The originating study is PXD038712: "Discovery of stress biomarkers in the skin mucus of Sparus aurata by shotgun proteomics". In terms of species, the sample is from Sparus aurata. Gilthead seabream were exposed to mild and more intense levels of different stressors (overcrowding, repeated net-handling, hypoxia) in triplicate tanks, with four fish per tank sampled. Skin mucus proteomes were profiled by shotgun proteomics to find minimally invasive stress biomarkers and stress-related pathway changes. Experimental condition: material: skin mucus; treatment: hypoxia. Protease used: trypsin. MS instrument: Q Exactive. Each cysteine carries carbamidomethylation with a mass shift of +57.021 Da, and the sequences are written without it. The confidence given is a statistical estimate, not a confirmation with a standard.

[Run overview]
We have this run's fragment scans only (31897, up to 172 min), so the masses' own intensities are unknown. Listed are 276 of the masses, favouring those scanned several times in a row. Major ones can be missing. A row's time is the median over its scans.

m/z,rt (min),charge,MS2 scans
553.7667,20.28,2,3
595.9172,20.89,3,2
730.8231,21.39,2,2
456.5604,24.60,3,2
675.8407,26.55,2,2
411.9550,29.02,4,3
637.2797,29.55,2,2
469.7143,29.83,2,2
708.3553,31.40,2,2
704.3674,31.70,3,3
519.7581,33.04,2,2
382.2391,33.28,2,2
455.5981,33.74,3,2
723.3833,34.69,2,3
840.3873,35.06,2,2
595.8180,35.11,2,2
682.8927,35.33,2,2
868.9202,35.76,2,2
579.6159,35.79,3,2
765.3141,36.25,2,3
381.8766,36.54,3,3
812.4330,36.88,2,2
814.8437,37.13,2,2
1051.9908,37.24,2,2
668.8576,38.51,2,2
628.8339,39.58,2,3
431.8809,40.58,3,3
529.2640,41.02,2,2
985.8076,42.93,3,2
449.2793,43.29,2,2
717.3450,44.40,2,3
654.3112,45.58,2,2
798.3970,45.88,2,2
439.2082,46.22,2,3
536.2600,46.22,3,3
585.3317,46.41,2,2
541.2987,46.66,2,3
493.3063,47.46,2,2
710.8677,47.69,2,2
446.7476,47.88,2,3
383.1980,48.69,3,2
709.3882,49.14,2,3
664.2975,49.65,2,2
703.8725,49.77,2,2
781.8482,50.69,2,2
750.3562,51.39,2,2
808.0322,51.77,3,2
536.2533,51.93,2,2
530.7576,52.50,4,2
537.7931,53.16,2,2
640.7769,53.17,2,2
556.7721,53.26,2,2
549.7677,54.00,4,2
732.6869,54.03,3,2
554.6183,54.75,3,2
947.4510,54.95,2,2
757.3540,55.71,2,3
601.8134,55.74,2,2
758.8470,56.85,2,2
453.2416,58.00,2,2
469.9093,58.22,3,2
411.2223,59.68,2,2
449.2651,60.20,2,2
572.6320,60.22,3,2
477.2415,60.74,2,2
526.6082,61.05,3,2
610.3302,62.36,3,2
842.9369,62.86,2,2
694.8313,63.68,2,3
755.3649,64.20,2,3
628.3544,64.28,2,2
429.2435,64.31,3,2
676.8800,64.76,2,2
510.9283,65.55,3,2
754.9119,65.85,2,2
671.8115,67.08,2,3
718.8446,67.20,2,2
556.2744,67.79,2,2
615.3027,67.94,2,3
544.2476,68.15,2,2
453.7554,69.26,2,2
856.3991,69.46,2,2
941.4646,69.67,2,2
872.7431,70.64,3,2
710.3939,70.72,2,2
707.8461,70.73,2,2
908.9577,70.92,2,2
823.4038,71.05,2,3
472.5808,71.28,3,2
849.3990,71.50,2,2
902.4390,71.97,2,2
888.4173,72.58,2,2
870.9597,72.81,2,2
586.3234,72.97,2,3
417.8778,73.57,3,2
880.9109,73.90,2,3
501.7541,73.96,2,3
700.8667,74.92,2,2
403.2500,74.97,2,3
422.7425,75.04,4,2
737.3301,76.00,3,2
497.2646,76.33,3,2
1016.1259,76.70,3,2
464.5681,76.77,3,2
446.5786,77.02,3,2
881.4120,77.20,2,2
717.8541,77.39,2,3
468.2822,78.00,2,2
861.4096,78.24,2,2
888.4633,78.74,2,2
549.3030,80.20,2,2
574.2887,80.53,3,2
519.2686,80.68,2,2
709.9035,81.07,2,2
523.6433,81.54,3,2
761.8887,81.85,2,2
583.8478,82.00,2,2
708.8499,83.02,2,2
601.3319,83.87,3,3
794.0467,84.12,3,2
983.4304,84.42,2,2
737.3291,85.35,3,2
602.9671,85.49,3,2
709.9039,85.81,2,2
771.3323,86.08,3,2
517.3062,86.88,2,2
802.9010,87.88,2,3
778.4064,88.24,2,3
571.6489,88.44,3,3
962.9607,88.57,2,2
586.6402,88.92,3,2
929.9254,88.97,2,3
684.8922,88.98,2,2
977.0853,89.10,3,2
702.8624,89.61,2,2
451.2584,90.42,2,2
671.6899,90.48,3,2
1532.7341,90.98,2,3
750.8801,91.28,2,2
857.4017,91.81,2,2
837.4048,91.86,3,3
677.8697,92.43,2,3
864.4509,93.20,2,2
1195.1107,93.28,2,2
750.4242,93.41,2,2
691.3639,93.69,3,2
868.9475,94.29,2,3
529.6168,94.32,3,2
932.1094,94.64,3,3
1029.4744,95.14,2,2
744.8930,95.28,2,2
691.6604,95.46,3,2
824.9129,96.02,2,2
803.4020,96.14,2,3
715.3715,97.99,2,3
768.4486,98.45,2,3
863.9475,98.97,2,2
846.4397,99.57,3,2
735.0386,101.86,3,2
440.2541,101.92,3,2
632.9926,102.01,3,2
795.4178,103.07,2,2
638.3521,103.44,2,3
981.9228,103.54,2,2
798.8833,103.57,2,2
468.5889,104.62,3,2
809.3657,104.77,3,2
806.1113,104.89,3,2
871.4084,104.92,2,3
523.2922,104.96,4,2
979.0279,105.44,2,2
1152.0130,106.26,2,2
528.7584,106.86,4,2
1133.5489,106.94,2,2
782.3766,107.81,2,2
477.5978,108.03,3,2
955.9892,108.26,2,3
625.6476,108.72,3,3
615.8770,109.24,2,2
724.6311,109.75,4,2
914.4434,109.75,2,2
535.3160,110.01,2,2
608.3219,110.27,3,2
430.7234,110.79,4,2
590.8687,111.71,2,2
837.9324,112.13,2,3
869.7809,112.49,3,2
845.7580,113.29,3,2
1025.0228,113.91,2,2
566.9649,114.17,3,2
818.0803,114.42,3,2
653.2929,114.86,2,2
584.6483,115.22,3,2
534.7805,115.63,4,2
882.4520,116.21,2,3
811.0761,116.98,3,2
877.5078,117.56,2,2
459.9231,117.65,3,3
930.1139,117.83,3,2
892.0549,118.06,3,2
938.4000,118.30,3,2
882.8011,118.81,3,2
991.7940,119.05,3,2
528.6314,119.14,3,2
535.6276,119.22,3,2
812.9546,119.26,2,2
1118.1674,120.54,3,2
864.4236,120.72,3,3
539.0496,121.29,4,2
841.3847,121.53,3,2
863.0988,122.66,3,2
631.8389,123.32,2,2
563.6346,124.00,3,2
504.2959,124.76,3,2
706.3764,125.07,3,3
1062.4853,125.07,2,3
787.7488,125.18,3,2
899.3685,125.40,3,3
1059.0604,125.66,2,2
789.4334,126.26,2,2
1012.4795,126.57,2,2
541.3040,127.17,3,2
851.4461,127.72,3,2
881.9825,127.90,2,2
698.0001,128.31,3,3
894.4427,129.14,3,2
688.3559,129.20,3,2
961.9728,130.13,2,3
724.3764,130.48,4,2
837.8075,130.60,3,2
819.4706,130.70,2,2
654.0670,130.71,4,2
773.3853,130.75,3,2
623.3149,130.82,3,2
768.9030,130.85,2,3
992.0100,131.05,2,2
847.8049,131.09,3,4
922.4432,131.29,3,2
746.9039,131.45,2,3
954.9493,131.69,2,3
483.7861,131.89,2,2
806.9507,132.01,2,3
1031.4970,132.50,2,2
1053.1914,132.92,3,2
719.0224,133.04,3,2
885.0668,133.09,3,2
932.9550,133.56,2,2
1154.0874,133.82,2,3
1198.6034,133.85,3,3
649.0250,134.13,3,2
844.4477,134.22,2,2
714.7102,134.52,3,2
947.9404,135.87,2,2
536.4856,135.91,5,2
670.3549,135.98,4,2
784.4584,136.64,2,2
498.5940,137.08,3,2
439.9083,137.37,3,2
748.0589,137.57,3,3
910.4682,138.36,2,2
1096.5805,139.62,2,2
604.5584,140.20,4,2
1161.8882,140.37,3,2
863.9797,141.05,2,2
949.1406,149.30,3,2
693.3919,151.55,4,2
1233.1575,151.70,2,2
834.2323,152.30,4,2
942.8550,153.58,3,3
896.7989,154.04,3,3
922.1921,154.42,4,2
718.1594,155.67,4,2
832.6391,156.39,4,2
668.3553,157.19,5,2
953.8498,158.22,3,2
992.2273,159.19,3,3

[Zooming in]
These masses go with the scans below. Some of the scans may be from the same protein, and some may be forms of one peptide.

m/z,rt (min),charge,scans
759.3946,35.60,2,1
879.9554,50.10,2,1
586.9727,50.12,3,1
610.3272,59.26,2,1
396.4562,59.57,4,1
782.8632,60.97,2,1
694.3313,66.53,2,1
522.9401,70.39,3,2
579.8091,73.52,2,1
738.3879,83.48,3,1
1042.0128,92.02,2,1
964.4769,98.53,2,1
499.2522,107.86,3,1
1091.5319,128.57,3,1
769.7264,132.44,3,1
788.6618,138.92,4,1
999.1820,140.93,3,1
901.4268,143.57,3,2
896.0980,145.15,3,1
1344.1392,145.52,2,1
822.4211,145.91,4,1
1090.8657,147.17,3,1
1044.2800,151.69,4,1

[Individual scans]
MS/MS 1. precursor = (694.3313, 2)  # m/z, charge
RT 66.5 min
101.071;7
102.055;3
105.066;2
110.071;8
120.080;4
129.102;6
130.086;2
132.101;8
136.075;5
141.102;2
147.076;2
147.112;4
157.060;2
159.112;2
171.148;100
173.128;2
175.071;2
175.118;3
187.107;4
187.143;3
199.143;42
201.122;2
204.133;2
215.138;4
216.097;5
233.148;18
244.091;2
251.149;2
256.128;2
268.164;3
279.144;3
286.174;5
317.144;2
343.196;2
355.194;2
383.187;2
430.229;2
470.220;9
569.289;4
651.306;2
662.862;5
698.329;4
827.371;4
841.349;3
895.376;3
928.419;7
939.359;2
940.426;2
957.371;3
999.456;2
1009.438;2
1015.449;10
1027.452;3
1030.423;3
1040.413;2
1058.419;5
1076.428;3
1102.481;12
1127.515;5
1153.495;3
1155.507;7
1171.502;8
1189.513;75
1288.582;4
Interpretation: VVSSSTEEVSQTL, carrying a sodium ion in place of a proton (+21.982 Da) at an undetermined site [high, 90%]
Assigned peaks: 101.071 immonium Q; 102.055 immonium E; 132.101 y1; 147.076 int(SS-CO); 157.060 int(SS-H2O); 159.112 int(VS-CO); 171.148 a2; 175.071 int(SS); 187.107 int(VS); 199.143 b2; 215.138 y2-H2O; 216.097 int(SQ); 233.148 y2; 268.164 b3-H2O; 286.174 b3; 317.144 int(SQT); 343.196 y3-H2O; 355.194 b4-H2O; 430.229 y4-H2O; 698.329 y6; 827.371 y7; 841.349 b8; 928.419 y8; 940.426 b9; 999.456 a10; 1009.438 b10-H2O; 1015.449 y9; 1027.452 b10; 1102.481 y10; 1127.515 a11; 1155.507 b11; 1171.502 y11-H2O; 1189.513 y11; 1288.582 y12

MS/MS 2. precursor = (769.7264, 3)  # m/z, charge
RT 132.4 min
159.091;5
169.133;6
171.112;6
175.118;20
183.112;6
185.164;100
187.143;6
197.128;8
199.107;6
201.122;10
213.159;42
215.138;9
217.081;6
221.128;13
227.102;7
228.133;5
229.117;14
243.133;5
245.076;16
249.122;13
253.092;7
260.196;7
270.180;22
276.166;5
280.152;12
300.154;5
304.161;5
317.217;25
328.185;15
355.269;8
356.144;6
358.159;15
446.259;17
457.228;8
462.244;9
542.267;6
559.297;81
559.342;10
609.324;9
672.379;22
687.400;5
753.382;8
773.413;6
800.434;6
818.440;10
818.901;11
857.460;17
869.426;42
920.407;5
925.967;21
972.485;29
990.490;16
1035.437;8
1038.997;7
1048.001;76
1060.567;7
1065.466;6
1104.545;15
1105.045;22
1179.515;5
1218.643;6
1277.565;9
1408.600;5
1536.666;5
Interpretation: VLDELTMSRSDLEMQIEGLK [very high, 99%]
Assigned peaks: 171.112 int(GL); 185.164 a2; 187.143 int(LT-CO); 197.128 int(LT-H2O); 201.122 int(LD-CO); 213.159 b2; 215.138 int(LT); 217.081 int(DE-CO); 229.117 int(LD); 243.133 int(EL); 245.076 int(DE); 260.196 y2; 300.154 int(IEG); 317.217 y3; 328.185 b3; 358.159 int(LDE); 446.259 y4; 457.228 b4; 559.342 y5; 687.400 y6; 753.382 y13++; 800.434 y7-H2O; 818.440 y7; 818.901 y14++; 869.426 y15++; 925.967 y16++; 990.490 y17++; 1038.997 y18-H2O++; 1048.001 y18++; 1060.567 y9; 1104.545 y19++; 1105.045 y19++ M+1

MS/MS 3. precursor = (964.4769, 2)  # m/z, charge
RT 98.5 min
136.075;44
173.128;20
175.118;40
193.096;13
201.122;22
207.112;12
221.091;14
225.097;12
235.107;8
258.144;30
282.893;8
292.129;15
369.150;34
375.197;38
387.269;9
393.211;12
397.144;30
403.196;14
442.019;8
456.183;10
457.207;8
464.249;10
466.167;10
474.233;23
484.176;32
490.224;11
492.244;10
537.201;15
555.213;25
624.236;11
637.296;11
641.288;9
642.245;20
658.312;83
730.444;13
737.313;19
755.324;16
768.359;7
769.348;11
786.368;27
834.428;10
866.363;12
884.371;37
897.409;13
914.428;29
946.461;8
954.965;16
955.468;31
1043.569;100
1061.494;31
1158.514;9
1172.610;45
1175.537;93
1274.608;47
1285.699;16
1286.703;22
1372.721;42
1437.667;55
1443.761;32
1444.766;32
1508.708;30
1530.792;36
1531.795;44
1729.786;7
Interpretation: not identified
Several fragments fit a peptide of similar m/z: GSDHSASLEPSELTELVR, charge 2, m/z 963.97; its peaks: 175.118 y1; 387.269 y3; 397.144 b4; 484.176 b5; 555.213 b6; 642.245 b7; 730.444 y6; 884.371 b9; 1043.569 y9; 1172.610 y10; 1285.699 y11; 1443.761 y13; 1530.792 y14

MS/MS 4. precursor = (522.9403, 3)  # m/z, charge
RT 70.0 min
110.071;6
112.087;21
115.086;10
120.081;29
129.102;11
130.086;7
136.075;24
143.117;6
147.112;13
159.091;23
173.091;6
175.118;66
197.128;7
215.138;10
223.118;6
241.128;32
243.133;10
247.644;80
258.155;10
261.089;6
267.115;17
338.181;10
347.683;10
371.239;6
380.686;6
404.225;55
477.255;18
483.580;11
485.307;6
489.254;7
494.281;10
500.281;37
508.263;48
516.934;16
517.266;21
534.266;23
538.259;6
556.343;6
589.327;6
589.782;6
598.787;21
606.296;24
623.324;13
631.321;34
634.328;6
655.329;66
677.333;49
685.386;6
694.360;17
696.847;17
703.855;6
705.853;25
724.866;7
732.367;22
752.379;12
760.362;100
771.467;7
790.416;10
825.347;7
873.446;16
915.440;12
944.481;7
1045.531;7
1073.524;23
Interpretation: TRLEMEIAEYRR [very high, 99%]
Assigned peaks: 112.087 immonium R-NH3; 136.075 immonium Y; 175.118 y1; 215.138 int(LE-CO); 241.128 b2-NH3; 243.133 int(LE); 247.644 y3++; 258.155 b2; 261.089 int(EM); 347.683 y5++; 371.239 b3; 380.686 b6++; 404.225 y6++; 477.255 y3-NH3; 489.254 y11+++; 494.281 y3; 500.281 b4; 516.934 parent-H2O+++; 517.266 parent-NH3+++; 534.266 y8++; 589.782 y9-H2O++; 598.787 y9++; 606.296 y4-NH3; 623.324 y4; 631.321 b5; 655.329 y10++; 677.333 y5-NH3; 694.360 y5; 696.847 b11++; 724.866 y11-NH3++; 732.367 a6; 760.362 b6; 790.416 y6-NH3; 873.446 b7; 944.481 b8; 1045.531 a9; 1073.524 b9

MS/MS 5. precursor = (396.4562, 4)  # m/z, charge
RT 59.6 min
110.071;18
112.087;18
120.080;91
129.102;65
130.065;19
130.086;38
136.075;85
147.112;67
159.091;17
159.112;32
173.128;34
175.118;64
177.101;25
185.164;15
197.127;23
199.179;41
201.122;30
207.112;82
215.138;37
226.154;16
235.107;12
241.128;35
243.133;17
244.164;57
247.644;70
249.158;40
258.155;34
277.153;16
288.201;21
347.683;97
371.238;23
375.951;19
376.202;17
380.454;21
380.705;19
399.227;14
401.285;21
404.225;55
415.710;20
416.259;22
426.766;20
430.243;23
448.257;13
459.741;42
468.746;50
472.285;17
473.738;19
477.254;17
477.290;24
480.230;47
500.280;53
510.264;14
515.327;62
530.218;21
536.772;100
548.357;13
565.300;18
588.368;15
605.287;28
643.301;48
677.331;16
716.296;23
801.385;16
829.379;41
Compared with scan 4, this peptide measures about 16.00 Da heavier. Recurring here: that scan's b2, b3, b4, y1, y3++, y5++ and y6++.
Interpretation: TRLEM(+15.99)EIAEYRR [very high, 99%]
Assigned peaks: 112.087 immonium R-NH3; 136.075 immonium Y; 175.118 y1; 241.128 b2-NH3; 247.644 y3++; 258.155 b2; 347.683 y5++; 371.238 b3; 380.454 parent-CH4SO++++; 380.705 parent-CH4SO++++ M+1; 404.225 y6++; 459.741 y7-H2O++; 468.746 y7++; 472.285 a4; 477.254 y3-NH3; 500.280 b4; 677.331 y5-NH3

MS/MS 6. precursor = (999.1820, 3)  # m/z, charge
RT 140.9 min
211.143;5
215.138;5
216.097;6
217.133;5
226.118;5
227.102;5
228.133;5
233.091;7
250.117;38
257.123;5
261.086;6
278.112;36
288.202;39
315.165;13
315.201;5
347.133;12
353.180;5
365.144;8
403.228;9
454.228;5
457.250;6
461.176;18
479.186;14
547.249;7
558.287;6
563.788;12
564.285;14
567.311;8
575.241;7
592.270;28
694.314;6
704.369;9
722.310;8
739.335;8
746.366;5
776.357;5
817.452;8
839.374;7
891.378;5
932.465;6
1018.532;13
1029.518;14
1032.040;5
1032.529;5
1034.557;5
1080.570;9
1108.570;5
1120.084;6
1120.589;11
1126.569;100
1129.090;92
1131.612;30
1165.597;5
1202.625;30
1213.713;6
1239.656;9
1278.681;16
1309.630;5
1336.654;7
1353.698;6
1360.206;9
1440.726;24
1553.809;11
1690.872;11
Interpretation: NYSNIFPPSATLHLSNIPPSVVEDDLR [high, 90%]
Assigned peaks: 211.143 int(IP); 215.138 int(TL); 228.133 int(NI); 250.117 a2; 261.086 b2-NH3; 278.112 b2; 288.202 y2; 315.165 int(SNI); 347.133 b3-H2O; 353.180 int(PPSA); 365.144 b3; 403.228 y3; 454.228 int(PPSAT); 461.176 b4-H2O; 479.186 b4; 563.788 y10++; 564.285 y10++ M+1; 567.311 int(PPSATL); 575.241 b5-NH3; 592.270 b5; 722.310 b6-NH3; 739.335 b6; 746.366 y6; 932.465 y8; 1029.518 y9; 1032.040 y19++; 1032.529 b19++; 1080.570 y20++; 1120.084 y21-H2O++; 1120.589 y21-H2O++ M+1; 1126.569 y10; 1129.090 y21++; 1202.625 y22++; 1239.656 y11; 1353.698 y12; 1440.726 y13; 1553.809 y14; 1690.872 y15

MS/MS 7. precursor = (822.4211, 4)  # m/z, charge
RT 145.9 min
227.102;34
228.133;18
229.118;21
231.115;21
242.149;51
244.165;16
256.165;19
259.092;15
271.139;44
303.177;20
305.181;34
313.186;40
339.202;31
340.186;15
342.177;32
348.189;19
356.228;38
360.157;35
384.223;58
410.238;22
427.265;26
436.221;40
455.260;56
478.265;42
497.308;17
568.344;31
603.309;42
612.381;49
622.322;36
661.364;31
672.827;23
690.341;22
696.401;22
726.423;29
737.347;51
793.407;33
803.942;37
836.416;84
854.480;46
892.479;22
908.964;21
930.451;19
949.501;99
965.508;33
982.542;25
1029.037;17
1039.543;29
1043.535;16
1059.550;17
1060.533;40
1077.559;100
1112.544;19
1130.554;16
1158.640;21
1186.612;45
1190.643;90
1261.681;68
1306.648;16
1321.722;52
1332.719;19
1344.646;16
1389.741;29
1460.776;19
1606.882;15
Interpretation: KLDLDNSGSLSVEEFMSLPELQQNPLVQR [high, 90%]
Assigned peaks: 303.177 y2; 339.202 b3-H2O; 340.186 b3-NH3; 612.381 y5; 661.364 y11++; 726.423 y6; 854.480 y7; 930.451 b9; 965.508 y8-NH3; 982.542 y8; 1043.535 b10; 1321.722 y11

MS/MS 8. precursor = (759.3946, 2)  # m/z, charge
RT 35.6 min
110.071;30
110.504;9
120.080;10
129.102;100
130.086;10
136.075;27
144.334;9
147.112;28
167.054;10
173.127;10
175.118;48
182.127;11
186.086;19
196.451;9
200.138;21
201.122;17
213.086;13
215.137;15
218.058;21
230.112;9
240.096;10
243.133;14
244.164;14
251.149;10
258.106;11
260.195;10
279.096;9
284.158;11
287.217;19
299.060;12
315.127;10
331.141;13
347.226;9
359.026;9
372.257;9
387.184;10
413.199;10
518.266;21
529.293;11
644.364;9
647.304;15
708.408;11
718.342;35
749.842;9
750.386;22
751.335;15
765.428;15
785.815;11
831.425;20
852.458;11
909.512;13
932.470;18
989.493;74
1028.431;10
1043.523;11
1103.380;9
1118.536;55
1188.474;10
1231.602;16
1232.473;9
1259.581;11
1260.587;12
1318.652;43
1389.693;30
Interpretation: KASLEGTLAETQNR [very high, 99%]
Assigned peaks: 175.118 y1; 182.127 b2-H2O; 200.138 b2; 387.184 int(SLEG); 518.266 y4; 529.293 b5; 647.304 y5; 718.342 y6; 750.386 parent-H2O++; 831.425 y7; 932.470 y8; 989.493 y9; 1118.536 y10; 1318.652 y12; 1389.693 y13

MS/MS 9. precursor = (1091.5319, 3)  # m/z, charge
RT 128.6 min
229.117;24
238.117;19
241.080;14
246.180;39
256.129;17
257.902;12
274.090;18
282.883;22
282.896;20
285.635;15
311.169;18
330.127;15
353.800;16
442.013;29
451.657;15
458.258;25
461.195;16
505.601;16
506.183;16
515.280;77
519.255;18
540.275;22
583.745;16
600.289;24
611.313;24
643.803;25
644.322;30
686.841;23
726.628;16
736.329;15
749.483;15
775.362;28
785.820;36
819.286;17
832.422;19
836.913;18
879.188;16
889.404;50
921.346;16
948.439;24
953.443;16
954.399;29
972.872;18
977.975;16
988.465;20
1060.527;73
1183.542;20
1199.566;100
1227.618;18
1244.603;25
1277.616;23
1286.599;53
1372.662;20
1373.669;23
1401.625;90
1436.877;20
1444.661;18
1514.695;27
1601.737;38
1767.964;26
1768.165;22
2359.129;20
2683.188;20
Interpretation: unassigned

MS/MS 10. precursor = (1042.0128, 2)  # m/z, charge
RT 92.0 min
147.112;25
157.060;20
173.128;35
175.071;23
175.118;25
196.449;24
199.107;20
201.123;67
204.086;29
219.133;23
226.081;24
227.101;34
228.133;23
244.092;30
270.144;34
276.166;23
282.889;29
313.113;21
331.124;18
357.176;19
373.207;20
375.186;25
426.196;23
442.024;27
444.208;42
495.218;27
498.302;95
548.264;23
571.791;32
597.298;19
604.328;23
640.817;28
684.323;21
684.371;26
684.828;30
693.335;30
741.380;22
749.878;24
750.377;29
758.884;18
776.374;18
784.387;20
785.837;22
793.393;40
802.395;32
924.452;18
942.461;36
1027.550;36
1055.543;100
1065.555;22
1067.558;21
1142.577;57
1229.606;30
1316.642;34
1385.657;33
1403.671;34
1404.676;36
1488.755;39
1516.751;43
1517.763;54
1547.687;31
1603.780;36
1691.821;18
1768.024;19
Interpretation: RLLDGEGGGSISSSSLSSSSLS [very high, 99%]
Assigned peaks: 157.060 int(SS-H2O); 175.071 int(SS); 201.123 y2-H2O; 219.133 y2; 226.081 int(GEG-H2O); 244.092 int(GEG); 375.186 y4-H2O; 498.302 b4; 571.791 b12++; 684.371 b6; 693.335 b15-H2O++; 741.380 b7; 749.878 b16-H2O++; 750.377 b16-H2O++ M+1; 758.884 b16++; 793.393 b17-H2O++; 802.395 b17++; 924.452 b10-H2O; 942.461 b10; 1027.550 a11; 1055.543 b11; 1142.577 b12; 1229.606 b13; 1316.642 b14; 1385.657 b15-H2O; 1403.671 b15; 1404.676 b15 M+1; 1488.755 a16; 1516.751 b16; 1517.763 b16 M+1; 1603.780 b17

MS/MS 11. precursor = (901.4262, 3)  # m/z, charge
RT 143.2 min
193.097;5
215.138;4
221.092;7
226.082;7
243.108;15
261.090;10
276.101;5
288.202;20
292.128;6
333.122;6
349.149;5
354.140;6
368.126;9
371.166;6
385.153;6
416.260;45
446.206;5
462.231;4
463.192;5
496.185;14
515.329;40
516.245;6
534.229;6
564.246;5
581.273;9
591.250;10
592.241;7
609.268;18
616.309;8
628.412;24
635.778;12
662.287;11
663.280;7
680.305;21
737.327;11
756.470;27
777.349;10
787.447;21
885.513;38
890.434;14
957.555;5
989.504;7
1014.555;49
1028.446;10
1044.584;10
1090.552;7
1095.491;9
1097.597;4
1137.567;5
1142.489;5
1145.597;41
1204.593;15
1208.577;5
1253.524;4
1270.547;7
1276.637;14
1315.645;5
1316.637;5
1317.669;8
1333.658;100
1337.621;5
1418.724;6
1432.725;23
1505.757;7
Interpretation: YGM(+15.99)QLAGYQNQVGMMEEQLVQLR [very high, 99%]
Assigned peaks: 193.097 a2; 221.092 b2; 243.108 int(QN); 261.090 int(ME); 276.101 int(M(+15.99)Q); 288.202 y2; 292.128 int(YQ); 333.122 int(GM(+15.99)Q); 349.149 int(GYQ); 368.126 b3; 371.166 int(QNQ); 416.260 y3; 446.206 int(GM(+15.99)QL); 463.192 int(GYQN); 496.185 b4; 515.329 y4; 534.229 int(YQNQ); 581.273 a5; 592.241 b5-NH3; 609.268 b5; 616.309 b6-CH4SO; 628.412 y5; 663.280 b6-NH3; 680.305 b6; 737.327 b7; 756.470 y6; 885.513 y7; 1014.555 y8; 1028.446 b9; 1142.489 b10; 1145.597 y9; 1253.524 b11-NH3; 1270.547 b11; 1276.637 y10; 1315.645 y11-H2O; 1316.637 y11-NH3; 1333.658 y11; 1432.725 y12

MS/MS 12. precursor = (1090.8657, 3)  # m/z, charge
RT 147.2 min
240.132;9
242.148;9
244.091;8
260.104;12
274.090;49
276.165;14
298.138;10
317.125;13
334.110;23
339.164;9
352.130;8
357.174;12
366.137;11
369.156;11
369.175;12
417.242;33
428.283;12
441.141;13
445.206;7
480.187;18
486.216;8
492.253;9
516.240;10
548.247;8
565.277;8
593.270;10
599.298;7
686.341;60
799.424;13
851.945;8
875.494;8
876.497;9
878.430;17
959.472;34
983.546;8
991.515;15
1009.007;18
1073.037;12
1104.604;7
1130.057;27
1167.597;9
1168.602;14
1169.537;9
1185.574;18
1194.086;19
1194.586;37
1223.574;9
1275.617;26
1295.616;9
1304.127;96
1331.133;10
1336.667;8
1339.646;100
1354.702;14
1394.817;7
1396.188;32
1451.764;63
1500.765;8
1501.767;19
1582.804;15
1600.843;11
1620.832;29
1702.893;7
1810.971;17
Interpretation: YGMQLAGYQNQVGMMEEQLVQLRADLER [high, 90%]
Assigned peaks: 242.148 int(QL); 260.104 int(MQ); 317.125 int(GMQ); 352.130 b3; 417.242 y3; 480.187 b4; 565.277 a5; 593.270 b5; 959.472 y16++; 1009.007 y17++; 1073.037 y18++; 1130.057 y19++; 1185.574 y20-NH3++; 1194.086 y20++; 1194.586 y20++ M+1; 1275.617 y21++; 1295.616 y22-NH3++; 1304.127 y22++; 1331.133 y23-NH3++; 1339.646 y23++; 1396.188 y24++

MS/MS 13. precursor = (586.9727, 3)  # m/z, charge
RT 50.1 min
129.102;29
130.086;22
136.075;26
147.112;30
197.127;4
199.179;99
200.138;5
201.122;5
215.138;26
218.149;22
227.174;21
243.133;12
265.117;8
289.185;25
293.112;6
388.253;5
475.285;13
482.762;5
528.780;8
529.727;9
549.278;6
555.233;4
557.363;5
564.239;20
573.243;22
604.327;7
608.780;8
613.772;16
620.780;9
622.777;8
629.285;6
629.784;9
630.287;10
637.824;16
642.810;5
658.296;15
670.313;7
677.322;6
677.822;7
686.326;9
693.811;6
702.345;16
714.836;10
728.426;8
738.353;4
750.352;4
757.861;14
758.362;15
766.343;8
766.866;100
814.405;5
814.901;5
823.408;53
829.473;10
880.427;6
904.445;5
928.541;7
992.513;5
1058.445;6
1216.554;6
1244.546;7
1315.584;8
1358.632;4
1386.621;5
Interpretation: IIEEVRDHYESVAAK [very high, 99%]
Assigned peaks: 129.102 y1-H2O; 130.086 y1-NH3; 136.075 immonium Y; 147.112 y1; 199.179 a2; 200.138 y2-H2O; 201.122 y2-NH3; 215.138 int(IE-CO); 218.149 y2; 227.174 b2; 243.133 int(IE); 265.117 int(YE-CO); 289.185 y3; 293.112 int(YE); 388.253 y4; 475.285 y5; 549.278 y14+++; 604.327 y6; 637.824 y11++; 642.810 b10++; 677.322 b11-H2O++; 677.822 b11-H2O++ M+1; 686.326 b11++; 702.345 y12++; 757.861 y13-H2O++; 758.362 y13-H2O++ M+1; 766.866 y13++; 814.405 y14-H2O++; 814.901 y14-NH3++; 823.408 y14++; 904.445 y8; 992.513 b8

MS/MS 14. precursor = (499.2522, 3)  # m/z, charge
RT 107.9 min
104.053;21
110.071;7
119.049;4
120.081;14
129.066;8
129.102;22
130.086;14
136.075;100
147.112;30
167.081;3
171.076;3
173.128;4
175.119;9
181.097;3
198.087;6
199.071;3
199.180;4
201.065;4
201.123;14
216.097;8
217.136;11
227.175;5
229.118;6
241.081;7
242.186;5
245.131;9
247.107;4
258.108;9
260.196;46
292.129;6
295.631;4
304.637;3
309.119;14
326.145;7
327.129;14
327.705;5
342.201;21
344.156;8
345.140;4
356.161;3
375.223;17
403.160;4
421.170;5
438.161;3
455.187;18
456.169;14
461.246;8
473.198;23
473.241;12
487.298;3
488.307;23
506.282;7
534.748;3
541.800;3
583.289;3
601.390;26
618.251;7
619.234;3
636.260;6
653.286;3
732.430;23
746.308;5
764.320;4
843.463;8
Interpretation: QSQEYQMLLDIK [very high, 99%]
Assigned peaks: 104.053 immonium M; 129.102 y1-H2O; 130.086 y1-NH3; 136.075 immonium Y; 147.112 y1; 198.087 b2-H2O; 199.071 b2-NH3; 199.180 int(LL-CO); 201.123 int(LD-CO); 216.097 b2; 217.136 int(ML-CO); 227.175 int(LL); 229.118 int(LD); 242.186 y2-H2O; 245.131 int(ML); 258.108 int(QE); 260.196 y2; 292.129 int(YQ); 326.145 b3-H2O; 327.129 b3-NH3; 342.201 int(LLD); 344.156 b3; 345.140 int(SQE); 375.223 y3; 403.160 int(QEY-H2O); 421.170 int(QEY); 455.187 b4-H2O; 456.169 b4-NH3; 473.198 b4; 473.241 int(MLLD); 488.307 y4; 601.390 y5; 618.251 b5-H2O; 619.234 b5-NH3; 636.260 b5; 732.430 y6; 746.308 b6-H2O; 764.320 b6; 843.463 y7-NH3

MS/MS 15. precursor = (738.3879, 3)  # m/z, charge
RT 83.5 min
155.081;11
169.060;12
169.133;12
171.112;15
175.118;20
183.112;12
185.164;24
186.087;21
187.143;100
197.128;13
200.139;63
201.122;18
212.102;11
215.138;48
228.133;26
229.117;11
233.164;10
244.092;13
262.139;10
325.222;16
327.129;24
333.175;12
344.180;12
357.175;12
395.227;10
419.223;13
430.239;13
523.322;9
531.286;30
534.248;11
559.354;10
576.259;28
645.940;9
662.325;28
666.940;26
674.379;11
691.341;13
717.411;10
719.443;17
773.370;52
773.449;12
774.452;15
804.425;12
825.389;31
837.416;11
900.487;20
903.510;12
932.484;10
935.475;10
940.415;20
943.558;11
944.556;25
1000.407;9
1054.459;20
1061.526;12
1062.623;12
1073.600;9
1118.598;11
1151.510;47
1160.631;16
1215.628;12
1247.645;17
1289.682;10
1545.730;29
Interpretation: TLEPVKPPTVPNDYMTSPAR [high, 90%]
Assigned peaks: 175.118 y1; 183.112 int(TV-H2O); 187.143 a2; 197.128 b2-H2O; 201.122 int(TV); 212.102 int(PN); 215.138 b2; 325.222 int(PVK); 327.129 int(PND); 344.180 b3; 357.175 int(TSPA); 395.227 int(PPTV); 430.239 y4; 531.286 y5; 576.259 y10++; 662.325 y6; 773.370 y14++; 825.389 y7; 837.416 y15++; 935.475 y17++; 940.415 y8; 1054.459 y9; 1062.623 b10; 1151.510 y10; 1545.730 y14

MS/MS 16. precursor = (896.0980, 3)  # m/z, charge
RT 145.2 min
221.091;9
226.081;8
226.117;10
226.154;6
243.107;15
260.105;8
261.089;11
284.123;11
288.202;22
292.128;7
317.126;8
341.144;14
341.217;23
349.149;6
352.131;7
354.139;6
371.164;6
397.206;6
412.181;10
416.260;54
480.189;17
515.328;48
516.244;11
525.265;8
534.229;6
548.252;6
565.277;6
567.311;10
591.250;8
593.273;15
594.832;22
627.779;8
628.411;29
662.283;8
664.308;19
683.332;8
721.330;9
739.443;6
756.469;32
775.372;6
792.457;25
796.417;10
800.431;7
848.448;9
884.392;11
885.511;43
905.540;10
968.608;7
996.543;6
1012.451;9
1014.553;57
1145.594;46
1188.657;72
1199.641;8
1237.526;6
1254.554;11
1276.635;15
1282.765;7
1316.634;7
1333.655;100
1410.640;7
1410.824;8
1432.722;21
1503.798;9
Relative to scan 11, the neutral mass is about 15.98 Da lighter. Recurring here: that scan's y5, y6, y7, y8, y9, y10, y11 and y12. Shifted by that mass: that scan's b4 to 480.189, b5 to 593.273, b6 to 664.308, b7 to 721.330, b9 to 1012.451.
Interpretation: YGMQLAGYQNQVGMMEEQLVQLR [very high, 99%]
Assigned peaks: 221.091 b2; 243.107 int(QN); 260.105 int(MQ); 261.089 int(ME); 288.202 y2; 292.128 int(YQ); 317.126 int(GMQ); 349.149 int(GYQ); 352.131 b3; 371.164 int(QNQ); 416.260 y3; 480.189 b4; 515.328 y4; 534.229 int(YQNQ); 565.277 a5; 593.273 b5; 628.411 y5; 664.308 b6; 721.330 b7; 739.443 y6-NH3; 756.469 y6; 884.392 b8; 885.511 y7; 996.543 y8-H2O; 1012.451 b9; 1014.553 y8; 1145.594 y9; 1237.526 b11-NH3; 1254.554 b11; 1276.635 y10; 1316.634 y11-NH3; 1333.655 y11; 1410.640 b13; 1432.722 y12
Another precursor seems to contribute: SAMPQDALSALVDSLPADIPKPEPPK, charge 3, m/z 896.47; its peaks: 341.217 y3; 567.311 y5; 792.457 y7; 905.540 y8; 1188.657 y11; 1503.798 y14

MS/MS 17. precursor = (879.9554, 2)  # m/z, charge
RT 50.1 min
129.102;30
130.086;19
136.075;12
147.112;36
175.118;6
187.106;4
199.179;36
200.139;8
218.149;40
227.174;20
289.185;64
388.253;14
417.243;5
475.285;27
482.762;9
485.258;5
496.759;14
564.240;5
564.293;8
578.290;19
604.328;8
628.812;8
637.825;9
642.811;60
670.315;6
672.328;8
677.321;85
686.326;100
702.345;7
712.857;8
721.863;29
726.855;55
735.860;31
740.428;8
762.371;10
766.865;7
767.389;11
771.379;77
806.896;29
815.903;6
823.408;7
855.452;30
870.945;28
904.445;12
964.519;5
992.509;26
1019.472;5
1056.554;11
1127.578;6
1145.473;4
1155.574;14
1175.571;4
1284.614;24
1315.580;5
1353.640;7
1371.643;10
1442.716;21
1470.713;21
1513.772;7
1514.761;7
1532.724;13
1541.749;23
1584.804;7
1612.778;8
The same neutral mass as scan 13, in a different charge state and at about the same time. Shared peaks include scan 13's y4, y5, y6, y8, y11++, y12++, y13++ and y14++.
Interpretation: IIEEVRDHYESVAAK [very high, 99%]
Assigned peaks: 129.102 y1-H2O; 130.086 y1-NH3; 136.075 immonium Y; 147.112 y1; 187.106 int(SV); 199.179 a2; 200.139 y2-H2O; 218.149 y2; 227.174 b2; 289.185 y3; 388.253 y4; 475.285 y5; 485.258 b4; 496.759 b8++; 578.290 b9++; 604.328 y6; 637.825 y11++; 642.811 b10++; 677.321 b11-H2O++; 686.326 b11++; 702.345 y12++; 726.855 b12-H2O++; 735.860 b12++; 740.428 b6; 762.371 b13-H2O++; 766.865 y13++; 767.389 y7; 771.379 b13++; 806.896 b14++; 823.408 y14++; 855.452 b7; 870.945 parent-H2O++; 904.445 y8; 964.519 a8; 992.509 b8; 1019.472 y9; 1127.578 a9; 1155.574 b9; 1175.571 y10; 1284.614 b10; 1353.640 b11-H2O; 1371.643 b11; 1442.716 a12; 1470.713 b12; 1532.724 y13; 1541.749 b13; 1612.778 b14

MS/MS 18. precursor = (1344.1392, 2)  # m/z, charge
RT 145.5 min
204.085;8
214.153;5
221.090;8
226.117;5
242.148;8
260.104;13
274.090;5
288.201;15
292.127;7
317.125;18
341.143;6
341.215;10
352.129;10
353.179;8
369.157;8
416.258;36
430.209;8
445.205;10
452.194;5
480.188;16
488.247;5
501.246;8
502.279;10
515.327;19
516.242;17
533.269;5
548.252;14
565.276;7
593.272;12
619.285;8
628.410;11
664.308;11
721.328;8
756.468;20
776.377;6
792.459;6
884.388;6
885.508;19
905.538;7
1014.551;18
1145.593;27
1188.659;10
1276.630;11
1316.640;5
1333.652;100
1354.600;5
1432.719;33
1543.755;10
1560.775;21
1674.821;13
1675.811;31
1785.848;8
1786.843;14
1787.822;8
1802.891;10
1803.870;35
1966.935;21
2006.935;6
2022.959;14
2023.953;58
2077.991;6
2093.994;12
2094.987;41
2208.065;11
Compared with scan 16, the neutral mass is about 0.99 Da heavier. Shared peaks include scan 16's y5, y6, y7, y8, y9, y10, y11 and y12.
Interpretation: YGMQLAGYQN(+0.98)QVGMMEEQLVQLR [high, 85%] / YGMQLAGYQ(+0.98)NQVGMMEEQLVQLR [very low, 15%]
Assigned peaks for the first candidate: 214.153 int(QL-CO); 221.090 b2; 242.148 int(QL); 260.104 int(MQ); 288.201 y2; 292.127 int(YQ); 317.125 int(GMQ); 341.215 int(QLV); 352.129 b3; 416.258 y3; 430.209 int(GMQL); 452.194 a4; 480.188 b4; 515.327 y4; 565.276 a5; 593.272 b5; 628.410 y5; 664.308 b6; 721.328 b7; 756.468 y6; 884.388 b8; 885.508 y7; 1014.551 y8; 1145.593 y9; 1276.630 y10; 1333.652 y11; 1354.600 b12; 1432.719 y12; 1543.755 y13-NH3; 1560.775 y13; 1675.811 y14; 1785.848 y15-H2O; 1786.843 y15-NH3; 1803.870 y15; 1966.935 y16; 2006.935 y17-NH3; 2023.953 y17; 2094.987 y18; 2208.065 y19

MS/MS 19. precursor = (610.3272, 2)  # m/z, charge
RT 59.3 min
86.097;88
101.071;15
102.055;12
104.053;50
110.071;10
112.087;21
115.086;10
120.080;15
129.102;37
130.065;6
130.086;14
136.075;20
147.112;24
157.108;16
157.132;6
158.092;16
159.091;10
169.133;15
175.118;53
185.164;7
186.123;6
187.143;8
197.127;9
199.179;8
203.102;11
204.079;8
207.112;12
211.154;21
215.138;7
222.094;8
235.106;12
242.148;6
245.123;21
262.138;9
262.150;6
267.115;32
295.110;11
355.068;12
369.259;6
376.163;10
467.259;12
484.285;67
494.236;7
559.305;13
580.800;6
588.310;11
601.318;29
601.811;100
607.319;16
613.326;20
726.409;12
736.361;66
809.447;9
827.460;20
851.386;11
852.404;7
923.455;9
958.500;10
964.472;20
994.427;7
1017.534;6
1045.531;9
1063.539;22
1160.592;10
Interpretation: RVLDELTMSR [very high, 99%]
Assigned peaks: 86.097 immonium L/I; 102.055 immonium E; 104.053 immonium M; 112.087 immonium R-NH3; 157.108 y1-H2O; 158.092 y1-NH3; 175.118 y1; 187.143 int(LT-CO); 197.127 int(LT-H2O); 215.138 int(LT); 245.123 y2-NH3; 262.150 y2; 369.259 b3; 376.163 y3-NH3; 467.259 b4-NH3; 484.285 b4; 494.236 y4; 601.318 parent-H2O++; 601.811 parent-NH3++; 607.319 y5; 613.326 b5; 726.409 b6; 736.361 y6; 809.447 b7-H2O; 827.460 b7; 851.386 y7; 958.500 b8; 964.472 y8; 1017.534 a9; 1045.531 b9; 1063.539 y9

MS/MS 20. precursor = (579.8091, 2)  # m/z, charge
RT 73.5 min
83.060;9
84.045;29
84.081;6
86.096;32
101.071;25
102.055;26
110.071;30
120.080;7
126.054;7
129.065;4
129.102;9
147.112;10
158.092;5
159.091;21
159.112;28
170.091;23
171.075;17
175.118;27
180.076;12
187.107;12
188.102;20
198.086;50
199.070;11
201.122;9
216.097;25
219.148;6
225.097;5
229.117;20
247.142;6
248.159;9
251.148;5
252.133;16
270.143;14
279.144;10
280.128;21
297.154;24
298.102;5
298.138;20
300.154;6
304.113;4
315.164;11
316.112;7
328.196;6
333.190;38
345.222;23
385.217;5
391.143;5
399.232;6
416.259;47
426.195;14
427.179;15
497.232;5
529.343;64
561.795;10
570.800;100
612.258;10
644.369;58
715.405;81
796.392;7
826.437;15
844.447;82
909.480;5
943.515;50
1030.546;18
Interpretation: QSVEADIAGLR [very high, 99%]
Assigned peaks: 84.045 immonium E-H2O; 86.096 immonium L/I; 101.071 a1; 102.055 immonium E; 129.065 int(AG); 158.092 y1-NH3; 159.112 int(SV-CO); 175.118 y1; 187.107 int(SV); 188.102 a2; 198.086 b2-H2O; 199.070 b2-NH3; 201.122 int(VE-CO); 216.097 b2; 229.117 int(VE); 297.154 b3-H2O; 298.102 int(EAD-H2O); 298.138 b3-NH3; 300.154 int(VEA); 315.164 b3; 316.112 int(EAD); 328.196 y3-NH3; 345.222 y3; 399.232 y4-NH3; 416.259 y4; 426.195 b4-H2O; 427.179 b4-NH3; 497.232 b5-H2O; 529.343 y5; 570.800 parent-H2O++; 612.258 b6-H2O; 644.369 y6; 715.405 y7; 826.437 y8-H2O; 844.447 y8; 943.515 y9; 1030.546 y10

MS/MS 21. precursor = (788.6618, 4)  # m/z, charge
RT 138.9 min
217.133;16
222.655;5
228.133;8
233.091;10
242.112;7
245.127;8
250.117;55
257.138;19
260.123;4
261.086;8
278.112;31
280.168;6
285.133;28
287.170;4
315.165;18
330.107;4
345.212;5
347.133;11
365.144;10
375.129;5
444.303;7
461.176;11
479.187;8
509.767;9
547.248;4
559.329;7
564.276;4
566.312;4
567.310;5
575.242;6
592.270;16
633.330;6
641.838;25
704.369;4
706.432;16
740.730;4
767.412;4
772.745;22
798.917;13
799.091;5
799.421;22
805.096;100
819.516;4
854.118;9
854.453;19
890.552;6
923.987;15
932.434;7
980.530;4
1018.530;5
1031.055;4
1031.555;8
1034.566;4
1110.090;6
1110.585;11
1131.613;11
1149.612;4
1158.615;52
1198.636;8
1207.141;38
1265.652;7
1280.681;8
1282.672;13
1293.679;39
Against scan 6, the neutral mass is about 156.09 Da heavier. Recurring here: that scan's b2, b3, b4 and b5. Moved by the same mass, divided by the ion's charge: that scan's y2 to 444.303 (y3 here), y3 to 559.329 (y4 here), y10 to 1282.672 (y11 here), y10++ to 641.838 (y11++ here), y19++ to 1110.090 (y20++ here).
Interpretation: NYSNIFPPSATLHLSNIPPSVVEDDLRR [very high, 99%]
Assigned peaks: 217.133 int(FP-CO); 222.655 y3++; 228.133 int(NI); 242.112 int(SAT-H2O); 245.127 int(FP); 250.117 a2; 260.123 int(SAT); 261.086 b2-NH3; 278.112 b2; 280.168 y4++; 315.165 int(SNI); 347.133 b3-H2O; 365.144 b3; 444.303 y3; 461.176 b4-H2O; 479.187 b4; 559.329 y4; 564.276 a5; 567.310 int(PPSATL); 575.242 b5-NH3; 592.270 b5; 633.330 y11-NH3++; 641.838 y11++; 772.745 y21+++; 798.917 y14++; 799.421 y14++ M+1; 805.096 y22+++; 854.118 y23+++; 854.453 y23+++ M+1; 923.987 y16++; 980.530 y17++; 1031.055 y18++; 1031.555 y18++ M+1; 1110.090 y20++; 1110.585 y20++ M+1; 1149.612 y21-H2O++; 1158.615 y21++; 1198.636 y22-NH3++; 1207.141 y22++; 1265.652 y11-NH3; 1280.681 y23++; 1282.672 y11

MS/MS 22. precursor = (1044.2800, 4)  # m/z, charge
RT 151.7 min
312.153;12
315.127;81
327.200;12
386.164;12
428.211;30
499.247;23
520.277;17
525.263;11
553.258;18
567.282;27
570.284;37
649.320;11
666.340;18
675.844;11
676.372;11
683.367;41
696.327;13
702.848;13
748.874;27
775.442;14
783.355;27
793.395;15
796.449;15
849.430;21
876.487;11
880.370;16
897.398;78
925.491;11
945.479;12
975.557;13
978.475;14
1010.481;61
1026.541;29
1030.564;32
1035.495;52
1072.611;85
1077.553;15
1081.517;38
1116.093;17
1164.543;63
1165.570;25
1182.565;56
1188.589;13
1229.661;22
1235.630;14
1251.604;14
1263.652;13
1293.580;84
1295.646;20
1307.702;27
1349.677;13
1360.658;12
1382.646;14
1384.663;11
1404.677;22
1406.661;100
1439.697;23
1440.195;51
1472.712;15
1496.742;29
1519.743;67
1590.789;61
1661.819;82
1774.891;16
Interpretation: not identified

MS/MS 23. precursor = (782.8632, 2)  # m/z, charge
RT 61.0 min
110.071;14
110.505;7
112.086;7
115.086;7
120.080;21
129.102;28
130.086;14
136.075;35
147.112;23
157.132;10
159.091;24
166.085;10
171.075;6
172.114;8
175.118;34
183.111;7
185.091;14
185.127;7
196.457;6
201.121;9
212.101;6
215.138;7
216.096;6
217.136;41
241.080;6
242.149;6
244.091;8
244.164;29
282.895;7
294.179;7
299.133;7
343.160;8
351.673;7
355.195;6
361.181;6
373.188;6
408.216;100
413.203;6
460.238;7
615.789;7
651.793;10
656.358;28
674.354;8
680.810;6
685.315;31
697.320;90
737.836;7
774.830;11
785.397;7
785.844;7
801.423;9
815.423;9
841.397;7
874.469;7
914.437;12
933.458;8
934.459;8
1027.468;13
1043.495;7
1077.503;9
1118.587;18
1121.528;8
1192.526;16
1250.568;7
Interpretation: MLQDYEEPVSEPK [very high, 99%]
Assigned peaks: 129.102 y1-H2O; 130.086 y1-NH3; 136.075 immonium Y; 147.112 y1; 217.136 a2; 244.164 y2; 355.195 y3-H2O; 373.188 b3; 413.203 int(EPVS); 460.238 y4; 651.793 y11-H2O++; 656.358 y6; 785.397 y7; 914.437 y8; 1077.503 y9

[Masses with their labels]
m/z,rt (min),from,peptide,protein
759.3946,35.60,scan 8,KASLEGTLAETQNR,"Keratin, type I cytoskeletal 13-like (A0A671WEC4) (or a close relative)"
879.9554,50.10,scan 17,IIEEVRDHYESVAAK,"Keratin, type I cytoskeletal 13-like (A0A671WEC4) (or a close relative)"
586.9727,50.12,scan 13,IIEEVRDHYESVAAK,"Keratin, type I cytoskeletal 13-like (A0A671WEC4) (or a close relative)"
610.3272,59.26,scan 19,RVLDELTMSR,"Keratin, type I cytoskeletal 13-like (A0A671WEC4) (or a close relative)"
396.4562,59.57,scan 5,TRLEM(+15.99)EIAEYRR,"Keratin, type I cytoskeletal 13-like (A0A671WEC4) (or a close relative)"
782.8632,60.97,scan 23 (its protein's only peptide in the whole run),MLQDYEEPVSEPK,PDLIM4 (rests on one peptide)
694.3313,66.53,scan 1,VVSSSTEEVSQTL with a sodium ion in place of a proton (+21.982 Da); the site is not settled,"Keratin, type I cytoskeletal 13-like (A0A671WEC4) (or a close relative)"
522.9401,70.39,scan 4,TRLEMEIAEYRR,"Keratin, type I cytoskeletal 13-like (A0A671WEC4) (or a close relative)"
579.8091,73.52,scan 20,QSVEADIAGLR,"Keratin, type I cytoskeletal 13-like (A0A671WEC4) (or a close relative)"
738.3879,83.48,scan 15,TLEPVKPPTVPNDYMTSPAR,ABI1
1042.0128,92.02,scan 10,RLLDGEGGGSISSSSLSSSSLS,"Keratin, type I cytoskeletal 13-like (A0A671WEC4) (or a close relative)"
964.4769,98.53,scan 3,unlabelled,-
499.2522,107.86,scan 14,QSQEYQMLLDIK,"Keratin, type I cytoskeletal 13-like (A0A671WEC4) (or a close relative)"
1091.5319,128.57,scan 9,unlabelled,-
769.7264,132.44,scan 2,VLDELTMSRSDLEMQIEGLK,"Keratin, type I cytoskeletal 13-like (A0A671WEC4) (or a close relative)"
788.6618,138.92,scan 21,NYSNIFPPSATLHLSNIPPSVVEDDLRR,PTBP1
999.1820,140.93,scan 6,NYSNIFPPSATLHLSNIPPSVVEDDLR,PTBP1
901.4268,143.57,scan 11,YGM(+15.99)QLAGYQNQVGMMEEQLVQLR,"Keratin, type I cytoskeletal 13-like (A0A671WEC4) (or a close relative)"
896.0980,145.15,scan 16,YGMQLAGYQNQVGMMEEQLVQLR,"Keratin, type I cytoskeletal 13-like (A0A671WEC4) (or a close relative)"
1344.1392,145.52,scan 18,YGMQLAGYQN(+0.98)QVGMMEEQLVQLR (site uncertain),"Keratin, type I cytoskeletal 13-like (A0A671WEC4) (or a close relative)"
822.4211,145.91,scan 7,KLDLDNSGSLSVEEFMSLPELQQNPLVQR,DNAAF10
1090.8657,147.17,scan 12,YGMQLAGYQNQVGMMEEQLVQLRADLER,"Keratin, type I cytoskeletal 13-like (A0A671WEC4) (or a close relative)"
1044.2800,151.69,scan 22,unlabelled,-

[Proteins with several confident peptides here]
- Scans 1, 2, 4, 5, 8, 10, 11, 12, 13, 14, 16, 17, 18, 19 and 20: 11 peptides of Keratin, type I cytoskeletal 13-like (LOC115575999, A0A671WEC4). These scans cover residues 196-227, 267-281, 336-422 and 449-461 of its 461 residues.
- Scans 6 and 21: 2 peptides of Polypyrimidine tract-binding protein 1 (PTBP1, A0A671YY51). These scans cover residues 489-516 of its 575 residues.